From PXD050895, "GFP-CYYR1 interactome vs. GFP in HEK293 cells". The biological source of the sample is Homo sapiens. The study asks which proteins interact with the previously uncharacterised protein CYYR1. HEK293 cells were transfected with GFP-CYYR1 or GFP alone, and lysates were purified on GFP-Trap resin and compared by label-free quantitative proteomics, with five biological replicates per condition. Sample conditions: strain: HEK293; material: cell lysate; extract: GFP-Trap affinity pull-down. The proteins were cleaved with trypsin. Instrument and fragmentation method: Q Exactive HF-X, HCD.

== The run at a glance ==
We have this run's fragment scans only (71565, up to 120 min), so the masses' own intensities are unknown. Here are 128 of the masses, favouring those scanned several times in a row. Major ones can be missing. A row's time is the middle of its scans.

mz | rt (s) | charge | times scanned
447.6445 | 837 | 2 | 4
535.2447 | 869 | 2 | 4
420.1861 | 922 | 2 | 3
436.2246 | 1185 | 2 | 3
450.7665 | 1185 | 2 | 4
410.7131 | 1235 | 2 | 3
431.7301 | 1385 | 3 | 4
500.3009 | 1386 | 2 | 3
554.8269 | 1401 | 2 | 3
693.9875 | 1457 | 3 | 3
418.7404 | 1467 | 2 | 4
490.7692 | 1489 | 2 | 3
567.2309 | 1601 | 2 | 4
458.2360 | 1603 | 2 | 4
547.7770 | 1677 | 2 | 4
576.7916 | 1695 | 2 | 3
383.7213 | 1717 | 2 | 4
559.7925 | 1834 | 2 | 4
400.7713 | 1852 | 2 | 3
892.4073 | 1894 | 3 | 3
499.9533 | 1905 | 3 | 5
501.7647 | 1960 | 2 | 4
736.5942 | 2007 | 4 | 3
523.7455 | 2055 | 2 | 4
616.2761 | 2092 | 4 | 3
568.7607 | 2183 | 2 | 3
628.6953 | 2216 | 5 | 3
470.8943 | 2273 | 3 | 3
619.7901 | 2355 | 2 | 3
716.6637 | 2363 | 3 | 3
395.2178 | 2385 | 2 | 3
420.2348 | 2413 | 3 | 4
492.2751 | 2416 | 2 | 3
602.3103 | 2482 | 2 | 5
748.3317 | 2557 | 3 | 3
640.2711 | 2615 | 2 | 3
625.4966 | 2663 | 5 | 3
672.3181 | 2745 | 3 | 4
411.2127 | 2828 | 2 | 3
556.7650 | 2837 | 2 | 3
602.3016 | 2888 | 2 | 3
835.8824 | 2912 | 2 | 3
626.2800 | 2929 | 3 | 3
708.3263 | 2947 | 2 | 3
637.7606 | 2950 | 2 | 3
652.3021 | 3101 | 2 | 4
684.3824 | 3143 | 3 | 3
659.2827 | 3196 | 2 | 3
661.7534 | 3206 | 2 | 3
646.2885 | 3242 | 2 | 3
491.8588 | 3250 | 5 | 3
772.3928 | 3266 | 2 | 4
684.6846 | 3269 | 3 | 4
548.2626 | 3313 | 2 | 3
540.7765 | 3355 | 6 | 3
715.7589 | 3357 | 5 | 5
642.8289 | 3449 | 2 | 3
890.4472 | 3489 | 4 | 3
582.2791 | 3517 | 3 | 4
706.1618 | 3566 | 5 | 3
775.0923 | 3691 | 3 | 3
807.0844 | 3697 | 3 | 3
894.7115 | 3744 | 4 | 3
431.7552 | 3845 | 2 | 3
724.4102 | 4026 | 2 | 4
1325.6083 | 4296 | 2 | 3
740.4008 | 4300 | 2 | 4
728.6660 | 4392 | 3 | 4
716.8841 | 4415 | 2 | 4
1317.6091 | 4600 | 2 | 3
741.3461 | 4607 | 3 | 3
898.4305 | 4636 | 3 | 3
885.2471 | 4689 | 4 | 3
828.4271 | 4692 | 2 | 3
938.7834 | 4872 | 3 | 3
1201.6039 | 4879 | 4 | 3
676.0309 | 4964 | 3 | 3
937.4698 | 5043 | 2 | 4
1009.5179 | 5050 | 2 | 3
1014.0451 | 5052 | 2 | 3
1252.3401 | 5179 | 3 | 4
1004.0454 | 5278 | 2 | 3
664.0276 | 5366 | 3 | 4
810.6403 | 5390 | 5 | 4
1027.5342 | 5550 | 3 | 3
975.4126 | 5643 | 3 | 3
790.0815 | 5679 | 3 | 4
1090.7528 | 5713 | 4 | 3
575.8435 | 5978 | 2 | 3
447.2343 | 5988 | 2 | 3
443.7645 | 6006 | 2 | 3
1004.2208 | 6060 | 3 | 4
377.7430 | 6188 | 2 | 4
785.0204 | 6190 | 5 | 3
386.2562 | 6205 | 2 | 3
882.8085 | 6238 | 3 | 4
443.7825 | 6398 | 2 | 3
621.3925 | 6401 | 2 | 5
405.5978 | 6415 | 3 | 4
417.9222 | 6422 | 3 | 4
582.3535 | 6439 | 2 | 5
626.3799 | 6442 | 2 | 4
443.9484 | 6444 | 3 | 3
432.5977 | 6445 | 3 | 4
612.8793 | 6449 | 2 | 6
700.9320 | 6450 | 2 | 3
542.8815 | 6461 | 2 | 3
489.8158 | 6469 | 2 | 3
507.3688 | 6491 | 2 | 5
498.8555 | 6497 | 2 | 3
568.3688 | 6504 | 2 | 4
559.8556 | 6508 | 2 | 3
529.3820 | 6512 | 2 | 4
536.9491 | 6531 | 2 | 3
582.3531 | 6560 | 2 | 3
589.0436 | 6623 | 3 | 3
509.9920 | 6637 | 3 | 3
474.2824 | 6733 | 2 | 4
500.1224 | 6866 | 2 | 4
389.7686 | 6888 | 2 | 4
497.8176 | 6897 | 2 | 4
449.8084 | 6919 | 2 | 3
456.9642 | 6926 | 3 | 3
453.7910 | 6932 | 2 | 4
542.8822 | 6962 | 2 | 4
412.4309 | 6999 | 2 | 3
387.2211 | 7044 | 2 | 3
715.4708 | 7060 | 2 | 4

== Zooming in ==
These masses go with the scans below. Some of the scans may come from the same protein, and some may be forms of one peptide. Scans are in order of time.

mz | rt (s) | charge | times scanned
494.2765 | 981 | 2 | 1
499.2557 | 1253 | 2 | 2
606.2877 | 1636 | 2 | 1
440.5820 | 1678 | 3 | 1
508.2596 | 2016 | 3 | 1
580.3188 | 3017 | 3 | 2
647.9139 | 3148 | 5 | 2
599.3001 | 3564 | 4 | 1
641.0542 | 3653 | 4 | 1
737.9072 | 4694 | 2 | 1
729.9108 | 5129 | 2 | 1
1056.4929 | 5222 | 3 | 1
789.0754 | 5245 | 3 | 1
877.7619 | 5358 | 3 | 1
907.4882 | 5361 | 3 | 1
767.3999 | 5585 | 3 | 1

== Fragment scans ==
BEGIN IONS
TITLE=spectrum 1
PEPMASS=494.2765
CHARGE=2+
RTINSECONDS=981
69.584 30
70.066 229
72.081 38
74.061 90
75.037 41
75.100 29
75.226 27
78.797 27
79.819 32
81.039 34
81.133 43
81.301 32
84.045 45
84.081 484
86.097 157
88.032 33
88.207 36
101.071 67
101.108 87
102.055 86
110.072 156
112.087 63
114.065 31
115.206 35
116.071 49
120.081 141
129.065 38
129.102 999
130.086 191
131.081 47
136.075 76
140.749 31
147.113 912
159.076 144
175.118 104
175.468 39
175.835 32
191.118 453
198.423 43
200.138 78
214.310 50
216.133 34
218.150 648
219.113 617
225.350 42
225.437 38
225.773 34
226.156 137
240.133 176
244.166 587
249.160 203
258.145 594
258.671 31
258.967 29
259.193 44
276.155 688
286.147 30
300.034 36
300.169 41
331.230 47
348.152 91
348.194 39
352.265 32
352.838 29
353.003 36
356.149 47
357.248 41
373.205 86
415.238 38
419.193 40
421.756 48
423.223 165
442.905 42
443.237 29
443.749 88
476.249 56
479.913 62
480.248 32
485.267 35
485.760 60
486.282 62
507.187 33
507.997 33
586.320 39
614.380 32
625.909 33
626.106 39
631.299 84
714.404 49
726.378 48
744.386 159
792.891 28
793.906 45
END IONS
Annotated peaks:
  147.11 y1 +K
  244.17 y2 +P
  357.25 y3 +I
  486.28 y4 +E
  614.38 y5 +K
  415.24 y7^2+ +SQ
  443.75 y8^2+ +G
  159.08 b2 +TG
  631.30 b6
  744.39 b7 +I
  129.10 y1-18
  130.09 y1-17
  226.16 y2-18
  356.15 b4-18
  726.38 b7-18
  74.06 a1
  131.08 a2
  485.27 parent-18^2+
  485.76 parent-17^2+
  70.07 imm(P)
  84.05 imm(E-18)
  84.08 imm(K-17)
  86.10 imm(L/I)
  101.07 imm(Q)
  101.11 imm(K)
  102.06 imm(E)
Best match: TGSQKEIPK, 0.98

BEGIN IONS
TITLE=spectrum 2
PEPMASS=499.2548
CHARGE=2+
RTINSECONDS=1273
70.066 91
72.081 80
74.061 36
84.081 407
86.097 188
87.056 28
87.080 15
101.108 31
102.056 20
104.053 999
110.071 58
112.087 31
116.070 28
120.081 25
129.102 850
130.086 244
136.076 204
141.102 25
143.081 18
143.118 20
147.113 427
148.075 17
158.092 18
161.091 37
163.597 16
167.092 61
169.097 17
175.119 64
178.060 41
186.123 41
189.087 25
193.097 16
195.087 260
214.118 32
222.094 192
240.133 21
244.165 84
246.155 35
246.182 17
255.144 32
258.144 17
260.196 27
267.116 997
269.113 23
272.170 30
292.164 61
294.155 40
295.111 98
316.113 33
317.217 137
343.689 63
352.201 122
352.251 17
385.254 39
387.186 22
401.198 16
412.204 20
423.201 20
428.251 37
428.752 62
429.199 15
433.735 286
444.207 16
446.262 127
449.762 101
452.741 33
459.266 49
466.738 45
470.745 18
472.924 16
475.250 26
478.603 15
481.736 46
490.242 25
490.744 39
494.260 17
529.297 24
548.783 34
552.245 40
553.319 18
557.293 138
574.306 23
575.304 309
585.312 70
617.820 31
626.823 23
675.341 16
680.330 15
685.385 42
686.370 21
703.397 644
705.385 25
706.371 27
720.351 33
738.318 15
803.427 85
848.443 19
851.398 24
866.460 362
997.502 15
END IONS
Annotated peaks:
  147.11 y1 +K
  260.20 y2 +L
  317.22 y3 +G
  446.26 y4 +E
  575.30 y5 +E
  703.40 y6 +K
  352.20 y6^2+
  866.46 y7 +Y
  433.74 y7^2+
  295.11 b2 +MY
  423.20 b3 +K
  552.25 b4 +E
  738.32 b6 +EG
  851.40 b7 +L
  129.10 y1-18
  130.09 y1-17
  428.25 y4-18
  557.29 y5-18
  685.39 y6-18
  686.37 y6-17
  343.69 y6-17^2+
  848.44 y7-18
  267.12 a2
  490.24 parent-18^2+
  490.74 parent-17^2+
  997.50 parent
  240.13 KE-18 internal
  258.14 KE internal
  292.16 YK internal
  316.11 EEG internal
  387.19 KEE internal
  429.20 EEGL internal
  444.21 KEEG internal
  84.08 imm(K-17)
  86.10 imm(L/I)
  101.11 imm(K)
  102.06 imm(E)
  104.05 imm(M)
  136.08 imm(Y)
Best match: MYKEEGLK, 0.99

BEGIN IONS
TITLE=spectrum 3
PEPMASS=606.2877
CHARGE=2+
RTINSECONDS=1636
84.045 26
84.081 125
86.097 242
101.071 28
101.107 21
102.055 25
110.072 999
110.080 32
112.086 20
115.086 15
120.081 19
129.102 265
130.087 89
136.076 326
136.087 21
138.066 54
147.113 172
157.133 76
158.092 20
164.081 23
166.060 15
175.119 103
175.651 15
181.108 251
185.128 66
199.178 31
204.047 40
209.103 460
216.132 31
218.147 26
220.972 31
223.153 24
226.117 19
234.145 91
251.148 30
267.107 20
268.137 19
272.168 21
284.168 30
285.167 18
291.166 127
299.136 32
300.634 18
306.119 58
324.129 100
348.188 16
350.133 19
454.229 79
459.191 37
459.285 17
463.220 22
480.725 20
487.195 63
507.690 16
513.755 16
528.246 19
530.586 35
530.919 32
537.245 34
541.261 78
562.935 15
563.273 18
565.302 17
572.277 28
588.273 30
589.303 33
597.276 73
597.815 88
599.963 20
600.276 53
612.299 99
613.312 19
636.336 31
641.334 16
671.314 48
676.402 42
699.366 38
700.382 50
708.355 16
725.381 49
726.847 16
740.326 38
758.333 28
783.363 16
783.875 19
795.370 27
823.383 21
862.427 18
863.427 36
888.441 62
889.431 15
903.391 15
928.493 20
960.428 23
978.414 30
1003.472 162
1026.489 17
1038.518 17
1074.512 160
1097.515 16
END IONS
Annotated peaks:
  147.11 y1 +K
  234.15 y2 +S
  291.17 y3 +G
  454.23 y4 +Y
  541.26 y5 +S
  612.30 y6 +A
  725.38 y7 +I
  888.44 y8 +Y
  1003.47 y9 +D
  1074.51 y10 +A
  209.10 b2 +HA
  324.13 b3 +D
  487.20 b4 +Y
  600.28 b5 +I
  671.31 b6 +A
  129.10 y1-18
  130.09 y1-17
  216.13 y2-18
  708.36 y7-17
  306.12 b3-18
  903.39 b8-18
  960.43 b9-18
  181.11 a2
  597.28 parent-18^2+
  157.13 IA-28 internal
  185.13 IA internal
  350.13 ADY internal
  463.22 ADYI internal
  84.08 imm(K-17)
  86.10 imm(L/I)
  101.11 imm(K)
  110.07 imm(H)
  136.08 imm(Y)
Best match: HADYIASYGSK, 0.99

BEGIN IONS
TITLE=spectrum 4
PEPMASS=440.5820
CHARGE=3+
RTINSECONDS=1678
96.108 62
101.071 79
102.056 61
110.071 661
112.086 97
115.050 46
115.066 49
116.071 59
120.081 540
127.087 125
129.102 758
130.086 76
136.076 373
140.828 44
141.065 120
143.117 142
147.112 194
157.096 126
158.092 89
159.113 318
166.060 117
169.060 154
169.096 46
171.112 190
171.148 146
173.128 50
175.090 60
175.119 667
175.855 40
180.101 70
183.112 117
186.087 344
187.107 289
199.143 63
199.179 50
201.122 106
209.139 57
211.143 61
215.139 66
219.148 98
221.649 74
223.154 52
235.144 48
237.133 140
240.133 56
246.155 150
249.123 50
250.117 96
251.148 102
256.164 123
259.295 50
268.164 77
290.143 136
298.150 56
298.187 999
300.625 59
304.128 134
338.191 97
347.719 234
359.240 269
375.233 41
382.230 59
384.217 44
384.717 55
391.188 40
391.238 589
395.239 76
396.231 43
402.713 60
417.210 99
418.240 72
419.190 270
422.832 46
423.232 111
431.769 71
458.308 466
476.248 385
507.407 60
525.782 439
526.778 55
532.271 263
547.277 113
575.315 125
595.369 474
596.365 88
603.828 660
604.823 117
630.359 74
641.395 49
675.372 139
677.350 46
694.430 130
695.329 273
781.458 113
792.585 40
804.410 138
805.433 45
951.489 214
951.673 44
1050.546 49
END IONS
Annotated peaks:
  175.12 y1 +R
  290.14 y2 +D
  418.24 y3 +K
  547.28 y4 +E
  675.37 y5 +K
  338.19 y5^2+
  804.41 y6 +E
  402.71 y6^2+
  951.49 y7 +F
  476.25 y7^2+
  1050.55 y8 +V
  525.78 y8^2+
  575.32 y9^2+ +V
  603.83 y10^2+ +G
  171.11 b2 +LG
  158.09 y1-17
  143.12 a2
  256.16 GVV internal
  102.06 imm(E)
  112.09 imm(R-17)
  120.08 imm(F)
Best match: LGVVFEKEKDR, 0.99
Likely interfering peptide: VSVHVLAR/2 at m/z 440.77, with b2 187.11, y2 246.16, y3 359.24, b4 423.23, y4 458.31, y5 595.37, y6 694.43

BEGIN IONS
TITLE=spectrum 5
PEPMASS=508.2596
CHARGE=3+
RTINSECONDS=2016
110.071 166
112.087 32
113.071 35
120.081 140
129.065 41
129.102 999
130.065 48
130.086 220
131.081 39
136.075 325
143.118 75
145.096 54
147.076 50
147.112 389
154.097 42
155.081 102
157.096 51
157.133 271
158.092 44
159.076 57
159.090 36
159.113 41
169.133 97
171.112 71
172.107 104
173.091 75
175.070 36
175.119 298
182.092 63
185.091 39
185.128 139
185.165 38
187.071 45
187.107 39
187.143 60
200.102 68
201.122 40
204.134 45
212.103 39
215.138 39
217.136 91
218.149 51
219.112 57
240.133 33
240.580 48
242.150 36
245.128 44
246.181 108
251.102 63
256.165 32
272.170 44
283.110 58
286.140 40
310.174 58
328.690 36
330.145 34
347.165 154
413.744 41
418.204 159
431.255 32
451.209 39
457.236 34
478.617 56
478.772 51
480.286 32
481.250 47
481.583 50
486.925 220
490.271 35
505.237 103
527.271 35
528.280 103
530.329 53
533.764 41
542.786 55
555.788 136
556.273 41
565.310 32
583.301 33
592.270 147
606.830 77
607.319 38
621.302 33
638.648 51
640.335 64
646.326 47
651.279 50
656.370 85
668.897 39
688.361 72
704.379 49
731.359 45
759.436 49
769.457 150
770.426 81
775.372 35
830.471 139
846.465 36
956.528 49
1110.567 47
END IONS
Annotated peaks:
  147.11 y1 +K
  310.17 y2 +Y
  457.24 y3 +F
  528.28 y4 +A
  656.37 y5 +K
  328.69 y5^2+
  769.46 y6 +L
  413.74 y7^2+ +G
  542.79 y9^2+ +EE
  606.83 y10^2+ +K
  688.36 y11^2+ +Y
  533.76 b9^2+
  129.10 y1-18
  130.09 y1-17
  147.08 y2-17^2+
  283.11 a2
  486.93 parent-64^3+
  120.08 imm(F)
  136.08 imm(Y)
Best match: M[Oxidation]YKEEGLKAFYK, 0.99
Likely interfering peptide: AIATQVGINK/2 at m/z 507.80, with b2 185.13, b3 256.17, y5 530.33, y7 759.44, y8 830.47

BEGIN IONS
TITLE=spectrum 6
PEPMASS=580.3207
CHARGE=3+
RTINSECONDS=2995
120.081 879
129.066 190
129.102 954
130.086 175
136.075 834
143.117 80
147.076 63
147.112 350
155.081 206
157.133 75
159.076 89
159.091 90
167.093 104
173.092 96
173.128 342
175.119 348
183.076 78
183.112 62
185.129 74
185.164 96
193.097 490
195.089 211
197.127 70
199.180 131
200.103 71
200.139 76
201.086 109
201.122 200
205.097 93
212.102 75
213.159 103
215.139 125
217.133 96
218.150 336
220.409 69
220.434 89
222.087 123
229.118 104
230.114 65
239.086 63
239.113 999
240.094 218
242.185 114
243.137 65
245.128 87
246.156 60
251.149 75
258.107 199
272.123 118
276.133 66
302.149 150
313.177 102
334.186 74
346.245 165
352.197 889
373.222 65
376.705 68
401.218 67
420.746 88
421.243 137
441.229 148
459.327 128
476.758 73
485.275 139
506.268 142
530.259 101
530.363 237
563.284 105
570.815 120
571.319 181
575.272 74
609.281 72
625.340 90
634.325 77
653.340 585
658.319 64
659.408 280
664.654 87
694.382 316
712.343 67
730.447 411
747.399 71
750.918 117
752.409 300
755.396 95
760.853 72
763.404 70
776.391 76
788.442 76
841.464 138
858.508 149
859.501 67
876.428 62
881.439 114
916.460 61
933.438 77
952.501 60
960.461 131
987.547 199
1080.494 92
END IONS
Annotated peaks:
  147.11 y1 +K
  218.15 y2 +A
  346.25 y3 +K
  459.33 y4 +L
  530.36 y5 +A
  659.41 y6 +E
  730.45 y7 +A
  858.51 y8 +Q
  987.55 y9 +E
  694.38 y13^2+
  750.92 y14^2+ +L
  239.11 b2 +TH
  352.20 b3 +L
  506.27 b5 +PG
  653.34 b6 +F
  752.41 b7 +V
  376.71 b7^2+
  441.23 b8^2+ +E
  129.10 y1-18
  130.09 y1-17
  200.14 y2-18
  201.12 y2-17
  420.75 y8-18^2+
  421.24 y8-17^2+
  485.28 y9-18^2+
  334.19 b3-18
  155.08 PG internal
  157.13 AL-28 internal
  173.09 AE-28 internal
  183.08 AE-18 internal
  185.13 AL internal
  200.10 QA internal
  201.09 AE internal
  205.10 GF internal
  229.12 VE internal
  230.11 EQ-28 internal
  242.19 LK internal
  251.15 HL internal
  258.11 EQ internal
  272.12 AEA internal
  302.15 PGF internal
  401.22 PGFV internal
  530.26 PGFVE internal
  658.32 PGFVEQ internal
  120.08 imm(F)
Best match: THLPGFVEQAEALKAK, 0.99

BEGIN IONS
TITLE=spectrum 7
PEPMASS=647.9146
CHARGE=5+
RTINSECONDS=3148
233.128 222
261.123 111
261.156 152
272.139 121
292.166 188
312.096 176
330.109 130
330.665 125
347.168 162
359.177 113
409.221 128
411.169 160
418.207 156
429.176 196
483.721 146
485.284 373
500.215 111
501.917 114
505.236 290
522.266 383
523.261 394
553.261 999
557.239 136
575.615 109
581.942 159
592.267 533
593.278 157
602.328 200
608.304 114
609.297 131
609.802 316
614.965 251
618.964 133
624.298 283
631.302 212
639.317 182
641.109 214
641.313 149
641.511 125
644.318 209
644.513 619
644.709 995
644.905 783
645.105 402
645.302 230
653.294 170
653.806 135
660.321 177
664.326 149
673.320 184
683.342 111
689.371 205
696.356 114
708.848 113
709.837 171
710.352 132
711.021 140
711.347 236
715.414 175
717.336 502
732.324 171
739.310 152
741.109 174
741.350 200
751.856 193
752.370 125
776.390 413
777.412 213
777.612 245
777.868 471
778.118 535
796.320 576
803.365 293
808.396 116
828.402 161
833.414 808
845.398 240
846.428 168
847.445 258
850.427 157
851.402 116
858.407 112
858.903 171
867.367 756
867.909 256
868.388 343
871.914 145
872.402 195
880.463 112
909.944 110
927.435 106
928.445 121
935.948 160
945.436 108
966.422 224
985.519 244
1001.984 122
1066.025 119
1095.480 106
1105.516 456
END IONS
Annotated peaks:
  409.22 y3 +SFR
  523.26 y4 +N
  660.32 y5 +H
  330.67 y5^2+
  717.34 y6 +G
  359.18 y6^2+
  845.40 y7 +Q
  1105.52 y9 +PY
  553.26 y9^2+
  609.80 y10^2+ +L
  683.34 y11^2+ +F
  751.86 y12^2+ +H
  644.32 y16^3+
  653.29 b10^2+
  709.84 b11^2+ +L
  935.95 b15^2+
  624.30 b15^3+
  673.32 b16^3+ +F
  1066.03 b17^2+ +L
  711.02 b17^3+
  858.41 b14-18^2+
  858.90 b14-17^2+
  927.44 b15-17^2+
  644.51 parent-17^5+
  644.71 parent-17^5+ isotope
  644.91 parent-17^5+ 2nd isotope
  645.11 parent-17^5+ 3rd isotope
Best match: KFENRDQYSHLLSDHFLPYQGHNSFR, 0.90

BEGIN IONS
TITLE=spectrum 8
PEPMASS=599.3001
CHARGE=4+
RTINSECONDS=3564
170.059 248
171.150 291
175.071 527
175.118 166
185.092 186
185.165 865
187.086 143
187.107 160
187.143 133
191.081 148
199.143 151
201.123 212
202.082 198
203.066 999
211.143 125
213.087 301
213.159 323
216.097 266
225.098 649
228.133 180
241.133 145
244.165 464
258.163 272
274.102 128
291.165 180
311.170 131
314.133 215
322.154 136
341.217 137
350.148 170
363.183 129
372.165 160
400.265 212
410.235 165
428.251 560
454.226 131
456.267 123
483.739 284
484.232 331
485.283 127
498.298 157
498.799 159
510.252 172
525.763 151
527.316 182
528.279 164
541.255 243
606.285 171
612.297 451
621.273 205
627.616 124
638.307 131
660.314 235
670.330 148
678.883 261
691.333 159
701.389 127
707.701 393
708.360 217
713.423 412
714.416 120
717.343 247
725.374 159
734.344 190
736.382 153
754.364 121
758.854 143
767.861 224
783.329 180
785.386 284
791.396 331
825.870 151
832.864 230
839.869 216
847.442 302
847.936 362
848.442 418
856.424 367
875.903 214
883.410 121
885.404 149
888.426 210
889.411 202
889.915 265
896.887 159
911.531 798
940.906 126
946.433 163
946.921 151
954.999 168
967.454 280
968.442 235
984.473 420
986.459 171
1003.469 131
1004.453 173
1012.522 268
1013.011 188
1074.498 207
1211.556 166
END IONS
Against scan 3, the neutral mass is about 1182.61 Da heavier. Shared peaks include that scan's y3, y4, y5, y6, y7, y9 and y10.
Annotated peaks:
  291.17 y3 +GSK
  454.23 y4 +Y
  541.26 y5 +S
  612.30 y6 +A
  725.37 y7 +I
  1003.47 y9 +DY
  1074.50 y10 +A
  1211.56 y11 +H
  606.29 y11^2+
  670.33 y12^2+ +K
  791.40 y14^2+ +LE
  847.94 y15^2+ +L
  955.00 y17^2+ +TL
  1012.52 y18^2+ +D
  707.70 y19^3+ +P
  203.07 b2 +SD
  274.10 b3 +A
  708.36 y7-17
  175.07 a2
  314.13 PDT internal
  848.44 y15^2+ isotope
Best match: SDAPDTLLLEKHADYIASYGSK, 0.99

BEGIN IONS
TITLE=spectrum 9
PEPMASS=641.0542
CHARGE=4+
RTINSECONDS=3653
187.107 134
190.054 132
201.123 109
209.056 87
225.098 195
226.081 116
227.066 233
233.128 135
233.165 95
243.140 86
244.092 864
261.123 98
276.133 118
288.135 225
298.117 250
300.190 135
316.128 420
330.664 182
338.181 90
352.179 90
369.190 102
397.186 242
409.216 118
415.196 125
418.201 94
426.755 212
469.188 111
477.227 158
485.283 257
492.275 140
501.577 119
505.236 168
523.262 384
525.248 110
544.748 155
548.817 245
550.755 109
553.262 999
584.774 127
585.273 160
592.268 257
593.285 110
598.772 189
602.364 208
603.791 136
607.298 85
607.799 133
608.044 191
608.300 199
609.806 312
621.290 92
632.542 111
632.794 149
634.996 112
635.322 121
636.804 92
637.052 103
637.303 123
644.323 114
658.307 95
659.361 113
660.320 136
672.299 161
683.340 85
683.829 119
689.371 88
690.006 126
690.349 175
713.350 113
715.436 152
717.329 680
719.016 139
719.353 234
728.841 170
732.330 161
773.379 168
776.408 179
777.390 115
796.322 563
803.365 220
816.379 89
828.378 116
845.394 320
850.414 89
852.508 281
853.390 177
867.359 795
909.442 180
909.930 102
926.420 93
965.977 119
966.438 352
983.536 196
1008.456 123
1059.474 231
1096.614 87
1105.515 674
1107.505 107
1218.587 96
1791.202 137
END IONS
Compared with scan 7, the neutral mass is about 674.35 Da lighter. Recurring here: scan 7's y5^2+, y6, y7, y9, y9^2+, y10^2+, y11^2+ and y16^3+. Moved by the same mass, divided by the ion's charge: scan 7's b10^2+ to 316.13 (b5^2+ here), b15^2+ to 598.77 (b10^2+ here), b17^2+ to 728.84 (b12^2+ here).
Annotated peaks:
  409.22 y3 +SFR
  523.26 y4 +N
  660.32 y5 +H
  330.66 y5^2+
  717.33 y6 +G
  845.39 y7 +Q
  1008.46 y8 +Y
  1105.52 y9 +P
  553.26 y9^2+
  1218.59 y10 +L
  609.81 y10^2+
  683.34 y11^2+ +F
  501.58 y12^3+ +H
  909.44 y15^2+ +LSD
  965.98 y16^2+ +L
  644.32 y16^3+
  690.01 y17^3+ +H
  719.02 y18^3+ +S
  773.38 y19^3+ +Y
  244.09 b2 +DQ
  316.13 b5^2+ +YSH
  1059.47 b9
  598.77 b10^2+ +H
  672.30 b11^2+ +F
  728.84 b12^2+ +L
  828.38 y7-17
  544.75 y9-17^2+
  226.08 b2-18
  227.07 b2-17
  926.42 b8-18
  636.80 parent-17^4+
  201.12 LS internal
  225.10 SH internal
  233.13 PY-28 internal
  261.12 PY internal
  338.18 SHL internal
  637.05 parent-17^4+ isotope
  637.30 parent-17^4+ 2nd isotope
  719.35 y18^3+ isotope
Best match: DQYSHLLSDHFLPYQGHNSFR, 0.99

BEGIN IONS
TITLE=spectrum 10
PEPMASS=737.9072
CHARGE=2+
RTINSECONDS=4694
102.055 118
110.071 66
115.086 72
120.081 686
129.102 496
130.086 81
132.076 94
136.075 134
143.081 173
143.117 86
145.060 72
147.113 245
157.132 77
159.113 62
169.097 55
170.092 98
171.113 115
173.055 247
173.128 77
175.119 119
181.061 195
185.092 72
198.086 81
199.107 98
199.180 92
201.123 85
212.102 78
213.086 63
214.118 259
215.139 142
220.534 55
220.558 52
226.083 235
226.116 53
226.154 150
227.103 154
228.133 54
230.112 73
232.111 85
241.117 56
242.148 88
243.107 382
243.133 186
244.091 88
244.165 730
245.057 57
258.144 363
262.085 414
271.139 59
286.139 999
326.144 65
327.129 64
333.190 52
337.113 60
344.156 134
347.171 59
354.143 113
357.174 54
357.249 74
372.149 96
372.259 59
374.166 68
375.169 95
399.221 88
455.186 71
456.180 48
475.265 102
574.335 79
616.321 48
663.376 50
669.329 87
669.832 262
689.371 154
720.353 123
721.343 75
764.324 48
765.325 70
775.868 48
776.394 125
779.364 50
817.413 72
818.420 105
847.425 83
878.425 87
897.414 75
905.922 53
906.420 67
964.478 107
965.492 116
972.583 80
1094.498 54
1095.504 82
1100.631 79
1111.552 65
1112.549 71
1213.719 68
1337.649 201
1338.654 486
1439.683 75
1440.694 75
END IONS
Annotated peaks:
  147.11 y1 +K
  244.17 y2 +P
  357.25 y3 +L
  972.58 y8
  1100.63 y9 +Q
  1213.72 y10 +L
  262.09 b2 +NM[Oxidation]
  375.17 b3 +L
  129.10 y1-18
  130.09 y1-17
  226.15 y2-18
  198.09 b2-64
  245.06 b2-17
  347.17 a3
  120.08 imm(F)
Best match: NM[Oxidation]LQFNLQILPK, 0.99
Likely interfering peptide: DGLLENQTPEFFQDVCKPK/3 at m/z 736.69, with b2 173.06, b3 286.14, y3 372.26, b4 399.22, y4 475.27, y5 574.34, y9 1111.55, y11 1337.65

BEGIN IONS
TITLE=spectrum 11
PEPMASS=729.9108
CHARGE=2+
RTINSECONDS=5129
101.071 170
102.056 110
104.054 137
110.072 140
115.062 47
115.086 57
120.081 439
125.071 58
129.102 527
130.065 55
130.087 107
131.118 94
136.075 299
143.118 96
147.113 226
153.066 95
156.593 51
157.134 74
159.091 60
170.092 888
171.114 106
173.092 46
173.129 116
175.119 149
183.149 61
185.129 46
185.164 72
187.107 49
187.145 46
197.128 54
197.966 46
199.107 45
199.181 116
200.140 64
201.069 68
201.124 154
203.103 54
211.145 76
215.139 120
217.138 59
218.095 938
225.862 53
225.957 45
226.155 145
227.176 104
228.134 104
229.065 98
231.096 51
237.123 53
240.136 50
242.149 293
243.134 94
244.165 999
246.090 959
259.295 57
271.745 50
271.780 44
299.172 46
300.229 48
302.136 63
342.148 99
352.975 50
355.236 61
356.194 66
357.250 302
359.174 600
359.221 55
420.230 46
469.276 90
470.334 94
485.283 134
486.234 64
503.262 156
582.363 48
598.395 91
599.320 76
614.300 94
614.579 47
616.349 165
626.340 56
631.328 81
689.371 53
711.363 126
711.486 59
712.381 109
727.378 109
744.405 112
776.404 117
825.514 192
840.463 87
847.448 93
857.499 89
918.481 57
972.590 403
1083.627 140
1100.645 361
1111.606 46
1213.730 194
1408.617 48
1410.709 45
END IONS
Against scan 10, the neutral mass is about 15.99 Da lighter. Recurring here: that scan's y1, y2, y3, y8, y9 and y10. Moved by the same mass: that scan's b2 to 246.09, b3 to 359.17.
Annotated peaks:
  147.11 y1 +K
  244.17 y2 +P
  357.25 y3 +L
  470.33 y4 +I
  598.40 y5 +Q
  825.51 y7 +NL
  972.59 y8 +F
  1100.65 y9 +Q
  1213.73 y10 +L
  246.09 b2 +NM
  359.17 b3 +L
  129.10 y1-18
  130.09 y1-17
  226.16 y2-18
  1083.63 y9-17
  229.07 b2-17
  342.15 b3-17
  218.10 a2
  183.15 LP-28 internal
  199.18 IL-28 internal
  200.14 NL-28 internal
  211.15 LP internal
  227.18 IL internal
  228.13 NL internal
  242.15 LQ internal
  355.24 LQI internal
  356.19 NLQ internal
  469.28 NLQI internal
  503.26 LQFN internal
  101.07 imm(Q)
  104.05 imm(M)
  120.08 imm(F)
Best match: NMLQFNLQILPK, 0.99

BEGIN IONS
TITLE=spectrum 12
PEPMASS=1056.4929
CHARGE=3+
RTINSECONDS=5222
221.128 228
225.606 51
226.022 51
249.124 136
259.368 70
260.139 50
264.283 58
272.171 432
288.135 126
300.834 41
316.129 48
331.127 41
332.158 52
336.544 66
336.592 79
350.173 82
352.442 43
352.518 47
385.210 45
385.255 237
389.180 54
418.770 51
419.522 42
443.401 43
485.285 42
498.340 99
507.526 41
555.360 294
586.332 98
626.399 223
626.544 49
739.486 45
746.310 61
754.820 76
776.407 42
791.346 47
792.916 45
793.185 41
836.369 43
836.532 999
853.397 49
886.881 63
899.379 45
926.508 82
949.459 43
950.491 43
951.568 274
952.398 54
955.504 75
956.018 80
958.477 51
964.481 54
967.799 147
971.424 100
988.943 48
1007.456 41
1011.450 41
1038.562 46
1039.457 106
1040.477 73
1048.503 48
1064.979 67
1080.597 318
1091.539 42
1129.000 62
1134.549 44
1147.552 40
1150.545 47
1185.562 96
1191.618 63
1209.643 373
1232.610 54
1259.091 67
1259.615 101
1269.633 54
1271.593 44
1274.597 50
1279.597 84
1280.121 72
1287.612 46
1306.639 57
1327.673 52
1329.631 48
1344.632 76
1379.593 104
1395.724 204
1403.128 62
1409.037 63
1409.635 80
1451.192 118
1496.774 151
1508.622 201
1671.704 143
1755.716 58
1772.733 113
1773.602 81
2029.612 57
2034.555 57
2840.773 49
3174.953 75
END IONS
Annotated peaks:
  272.17 y2 +PR
  385.26 y3 +I
  498.34 y4 +I
  555.36 y5 +G
  626.40 y6 +A
  739.49 y7 +L
  836.53 y8 +P
  418.77 y8^2+
  951.57 y9 +D
  1080.60 y10 +E
  1209.64 y11 +E
  1395.72 y12 +W
  1496.77 y13 +T
  1279.60 y22^2+
  1409.64 y24^2+ +ME
  249.12 b2 +TF
  350.17 b3 +T
  1039.46 b9
  1379.59 b12 +PNE
  1508.62 b13 +E
  754.82 b13^2+
  1671.70 b14 +Y
  1772.73 b15 +T
  886.88 b15^2+
  1191.62 y11-18
  1451.19 y25-18^2+
  332.16 b3-18
  746.31 b13-17^2+
  1755.72 b15-17
  221.13 a2
  1011.45 a9
  260.14 TW-28 internal
  288.14 TW internal
  316.13 WE internal
Best match: TFTMEGERSPNEEYTWEEDPLAGIIPR, 0.99

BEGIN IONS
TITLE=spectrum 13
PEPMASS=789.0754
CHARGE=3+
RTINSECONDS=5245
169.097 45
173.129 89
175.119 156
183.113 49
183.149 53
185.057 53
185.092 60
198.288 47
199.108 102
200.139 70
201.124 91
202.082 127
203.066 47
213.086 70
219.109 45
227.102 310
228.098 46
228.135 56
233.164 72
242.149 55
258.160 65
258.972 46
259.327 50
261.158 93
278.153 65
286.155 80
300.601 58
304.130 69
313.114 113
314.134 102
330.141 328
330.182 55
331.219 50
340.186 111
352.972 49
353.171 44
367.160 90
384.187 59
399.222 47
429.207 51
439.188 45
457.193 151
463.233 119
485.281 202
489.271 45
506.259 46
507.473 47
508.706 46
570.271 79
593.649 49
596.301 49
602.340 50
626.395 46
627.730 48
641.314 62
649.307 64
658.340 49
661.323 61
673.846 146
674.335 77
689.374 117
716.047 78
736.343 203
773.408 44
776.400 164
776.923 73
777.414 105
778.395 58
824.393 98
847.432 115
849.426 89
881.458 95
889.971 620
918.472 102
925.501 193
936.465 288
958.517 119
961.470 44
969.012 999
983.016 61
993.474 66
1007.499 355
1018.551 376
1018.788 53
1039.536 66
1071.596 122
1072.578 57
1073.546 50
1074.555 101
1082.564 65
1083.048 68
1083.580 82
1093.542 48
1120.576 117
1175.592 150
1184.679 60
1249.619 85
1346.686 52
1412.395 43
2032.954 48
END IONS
Annotated peaks:
  175.12 y1 +R
  331.22 y2 +R
  776.92 y13^2+
  889.97 y15^2+ +PE
  925.50 y16^2+ +A
  969.01 y17^2+ +S
  1018.55 y18^2+ +V
  1082.56 y19^2+ +Q
  202.08 b2 +SN
  330.14 b3 +Q
  429.21 b4 +V
  286.16 y5-17^2+
  881.46 y15-17^2+
  185.06 b2-17
  313.11 b3-17
  242.15 LAG internal
Best match: SNQVSAPEYVFLISELAGERR, 0.90

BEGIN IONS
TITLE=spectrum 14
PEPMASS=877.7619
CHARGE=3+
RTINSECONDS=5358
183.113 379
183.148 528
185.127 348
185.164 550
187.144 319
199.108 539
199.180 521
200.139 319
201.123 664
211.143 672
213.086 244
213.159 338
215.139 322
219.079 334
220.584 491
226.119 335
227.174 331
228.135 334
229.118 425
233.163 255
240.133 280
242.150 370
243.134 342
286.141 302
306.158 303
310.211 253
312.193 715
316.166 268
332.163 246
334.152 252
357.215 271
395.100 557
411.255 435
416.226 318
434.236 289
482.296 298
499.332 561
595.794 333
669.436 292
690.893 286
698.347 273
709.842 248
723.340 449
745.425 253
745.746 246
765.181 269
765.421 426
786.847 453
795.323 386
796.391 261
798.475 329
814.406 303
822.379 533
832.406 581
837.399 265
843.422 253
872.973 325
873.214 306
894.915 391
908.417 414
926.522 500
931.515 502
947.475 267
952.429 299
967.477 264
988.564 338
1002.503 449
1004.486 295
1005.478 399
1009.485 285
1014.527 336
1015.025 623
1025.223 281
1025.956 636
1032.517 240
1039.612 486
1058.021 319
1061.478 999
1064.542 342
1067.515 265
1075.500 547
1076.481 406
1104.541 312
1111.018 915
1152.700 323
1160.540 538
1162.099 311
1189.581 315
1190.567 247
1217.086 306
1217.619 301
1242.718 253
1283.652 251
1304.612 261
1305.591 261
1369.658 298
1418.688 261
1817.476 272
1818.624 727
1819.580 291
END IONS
Annotated peaks:
  723.34 y12^2+
  837.40 y14^2+ +LD
  894.92 y15^2+ +D
  952.43 y16^2+ +D
  1025.96 y17^2+ +F
  1075.50 y18^2+ +V
  1111.02 y19^2+ +A
  1160.54 y20^2+ +V
  1217.09 y21^2+ +L
  199.11 b2 +TP
  312.19 b3 +L
  411.26 b4 +V
  482.30 b5 +A
Best match: TPLVAVFDDLDIEADEEDELRAR, 0.90

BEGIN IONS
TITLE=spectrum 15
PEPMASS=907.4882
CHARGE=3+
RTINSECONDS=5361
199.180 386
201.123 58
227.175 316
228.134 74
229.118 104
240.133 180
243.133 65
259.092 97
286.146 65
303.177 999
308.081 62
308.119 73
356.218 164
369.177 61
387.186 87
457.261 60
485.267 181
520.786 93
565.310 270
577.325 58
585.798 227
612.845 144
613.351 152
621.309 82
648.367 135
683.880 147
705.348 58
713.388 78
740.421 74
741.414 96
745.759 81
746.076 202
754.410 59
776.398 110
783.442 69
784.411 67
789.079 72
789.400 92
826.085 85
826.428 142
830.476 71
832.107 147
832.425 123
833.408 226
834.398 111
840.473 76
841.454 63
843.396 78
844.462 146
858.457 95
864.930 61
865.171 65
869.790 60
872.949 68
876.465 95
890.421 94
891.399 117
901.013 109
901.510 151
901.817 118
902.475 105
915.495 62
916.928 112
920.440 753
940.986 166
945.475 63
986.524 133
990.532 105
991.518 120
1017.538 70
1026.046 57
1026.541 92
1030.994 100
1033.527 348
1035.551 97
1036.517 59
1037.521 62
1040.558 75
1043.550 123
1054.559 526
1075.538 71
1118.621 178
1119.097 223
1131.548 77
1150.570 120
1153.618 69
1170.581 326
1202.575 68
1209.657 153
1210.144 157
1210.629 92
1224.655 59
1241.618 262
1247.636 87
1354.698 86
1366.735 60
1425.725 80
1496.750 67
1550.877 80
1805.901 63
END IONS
Annotated peaks:
  303.18 y2 +QR
  705.35 y6
  776.40 y7 +A
  833.41 y8 +G
  920.44 y9 +S
  1033.53 y10 +I
  1170.58 y11 +H
  585.80 y11^2+
  1241.62 y12 +A
  621.31 y12^2+
  1354.70 y13 +L
  1425.73 y14 +A
  713.39 y14^2+
  784.41 y16^2+ +AA
  876.47 y18^2+ +AL
  940.99 y19^2+ +E
  990.53 y20^2+ +V
  1026.05 y21^2+ +A
  1054.56 y22^2+ +G
  1118.62 y23^2+ +K
  1247.64 y25^2+ +EE
  869.79 y26^3+ +I
  227.18 b2 +LI
  356.22 b3 +E
  485.27 b4 +E
  613.35 b5 +K
  741.41 b7 +GA
  840.47 b8 +V
  1040.56 b10 +EA
  520.79 b10^2+
  577.33 b11^2+ +L
  612.85 b12^2+ +A
  648.37 b13^2+ +A
  1366.74 b14 +A
  683.88 b14^2+
  740.42 b15^2+ +L
  1550.88 b16 +A
  844.46 b17^2+ +H
  901.01 b18^2+ +I
  1209.66 b25^2+
  286.15 y2-17
  832.43 y17-17^2+
  1017.54 y21-17^2+
  199.18 a2
  457.26 a4
  901.82 parent-17^3+
  201.12 IS internal
  228.13 GAV internal
  229.12 VE internal
  243.13 IE internal
  259.09 EE internal
  369.18 EEK-18 internal
  387.19 EEK internal
  901.51 b18^2+ isotope
  1026.54 y21^2+ isotope
Best match: LIEEKGAVEALAAALAHISGATSVDQR, 0.99

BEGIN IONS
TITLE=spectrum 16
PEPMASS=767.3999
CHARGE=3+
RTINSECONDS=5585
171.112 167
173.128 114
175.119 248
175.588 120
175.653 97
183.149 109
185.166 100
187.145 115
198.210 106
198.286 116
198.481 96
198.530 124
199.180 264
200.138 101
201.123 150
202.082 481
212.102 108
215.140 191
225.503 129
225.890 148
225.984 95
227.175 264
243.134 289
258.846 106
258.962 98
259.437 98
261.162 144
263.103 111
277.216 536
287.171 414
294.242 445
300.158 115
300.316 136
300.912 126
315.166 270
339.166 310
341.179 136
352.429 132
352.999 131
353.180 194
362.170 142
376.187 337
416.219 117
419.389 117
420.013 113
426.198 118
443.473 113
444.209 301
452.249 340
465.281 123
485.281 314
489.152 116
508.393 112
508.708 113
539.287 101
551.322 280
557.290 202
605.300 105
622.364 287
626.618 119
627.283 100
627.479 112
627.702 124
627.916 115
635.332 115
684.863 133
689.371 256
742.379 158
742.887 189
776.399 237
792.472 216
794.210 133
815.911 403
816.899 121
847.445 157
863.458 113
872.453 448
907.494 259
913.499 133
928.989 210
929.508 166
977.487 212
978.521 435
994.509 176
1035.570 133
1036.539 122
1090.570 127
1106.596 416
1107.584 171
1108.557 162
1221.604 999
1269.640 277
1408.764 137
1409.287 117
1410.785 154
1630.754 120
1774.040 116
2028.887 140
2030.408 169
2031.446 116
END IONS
Annotated peaks:
  551.32 y4
  622.36 y5 +A
  792.47 y7 +AV
  907.49 y8 +D
  978.52 y9 +A
  1106.60 y10 +Q
  1269.64 y11 +Y
  635.33 y11^2+
  684.86 y12^2+ +V
  742.38 y13^2+ +D
  815.91 y14^2+ +F
  872.45 y15^2+ +I
  928.99 y16^2+ +I
  202.08 b3 +SGG
  315.17 b4 +L
  444.21 b5 +E
  557.29 b6 +I
  863.46 y15-18^2+
  426.20 b5-18
  539.29 b6-18
  287.17 a4
  362.17 FDV internal
  376.19 IFD internal
  742.89 y13^2+ isotope
Best match: SGGLEIIFDVYQADAVATFRK, 0.99

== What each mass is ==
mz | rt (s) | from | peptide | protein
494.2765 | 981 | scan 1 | TGSQKEIPK | TRMT11
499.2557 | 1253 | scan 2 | MYKEEGLK | SLC25A3
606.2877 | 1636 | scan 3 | HADYIASYGSK | RABGGTB
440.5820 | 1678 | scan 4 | LGVVFEKEKDR | INPPL1
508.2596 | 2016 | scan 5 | M[Oxidation]YKEEGLKAFYK | SLC25A3
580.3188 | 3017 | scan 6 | THLPGFVEQAEALKAK | PRDX5
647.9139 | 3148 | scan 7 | KFENRDQYSHLLSDHFLPYQGHNSFR | TRMT11
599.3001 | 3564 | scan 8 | SDAPDTLLLEKHADYIASYGSK | RABGGTB
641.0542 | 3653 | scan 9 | DQYSHLLSDHFLPYQGHNSFR | TRMT11
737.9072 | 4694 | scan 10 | NM[Oxidation]LQFNLQILPK | EIF3D
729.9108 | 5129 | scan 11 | NMLQFNLQILPK | EIF3D
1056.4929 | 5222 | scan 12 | TFTMEGERSPNEEYTWEEDPLAGIIPR | KIF11
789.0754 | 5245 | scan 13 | SNQVSAPEYVFLISELAGERR | SBNO2
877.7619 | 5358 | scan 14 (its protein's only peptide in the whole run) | TPLVAVFDDLDIEADEEDELRAR | USP33 (rests on one peptide)
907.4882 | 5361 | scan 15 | LIEEKGAVEALAAALAHISGATSVDQR | DDX21
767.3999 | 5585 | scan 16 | SGGLEIIFDVYQADAVATFRK | TSEN54

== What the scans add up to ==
- Scans 1, 7 and 9: 3 peptides of tRNA (guanine(10)-N(2))-methyltransferase TRMT11 (TRMT11, Q7Z4G4). These scans cover residues 320-328 and 418-443 of its 463 residues.
- Scans 2 and 5: 2 peptides of Solute carrier family 25 member 3 (SLC25A3, Q00325). These scans cover residues 207-218 of its 362 residues.
- Scans 3 and 8: 2 peptides of Geranylgeranyl transferase type-2 subunit beta (RABGGTB, P53611). These scans cover residues 12-33 of its 331 residues.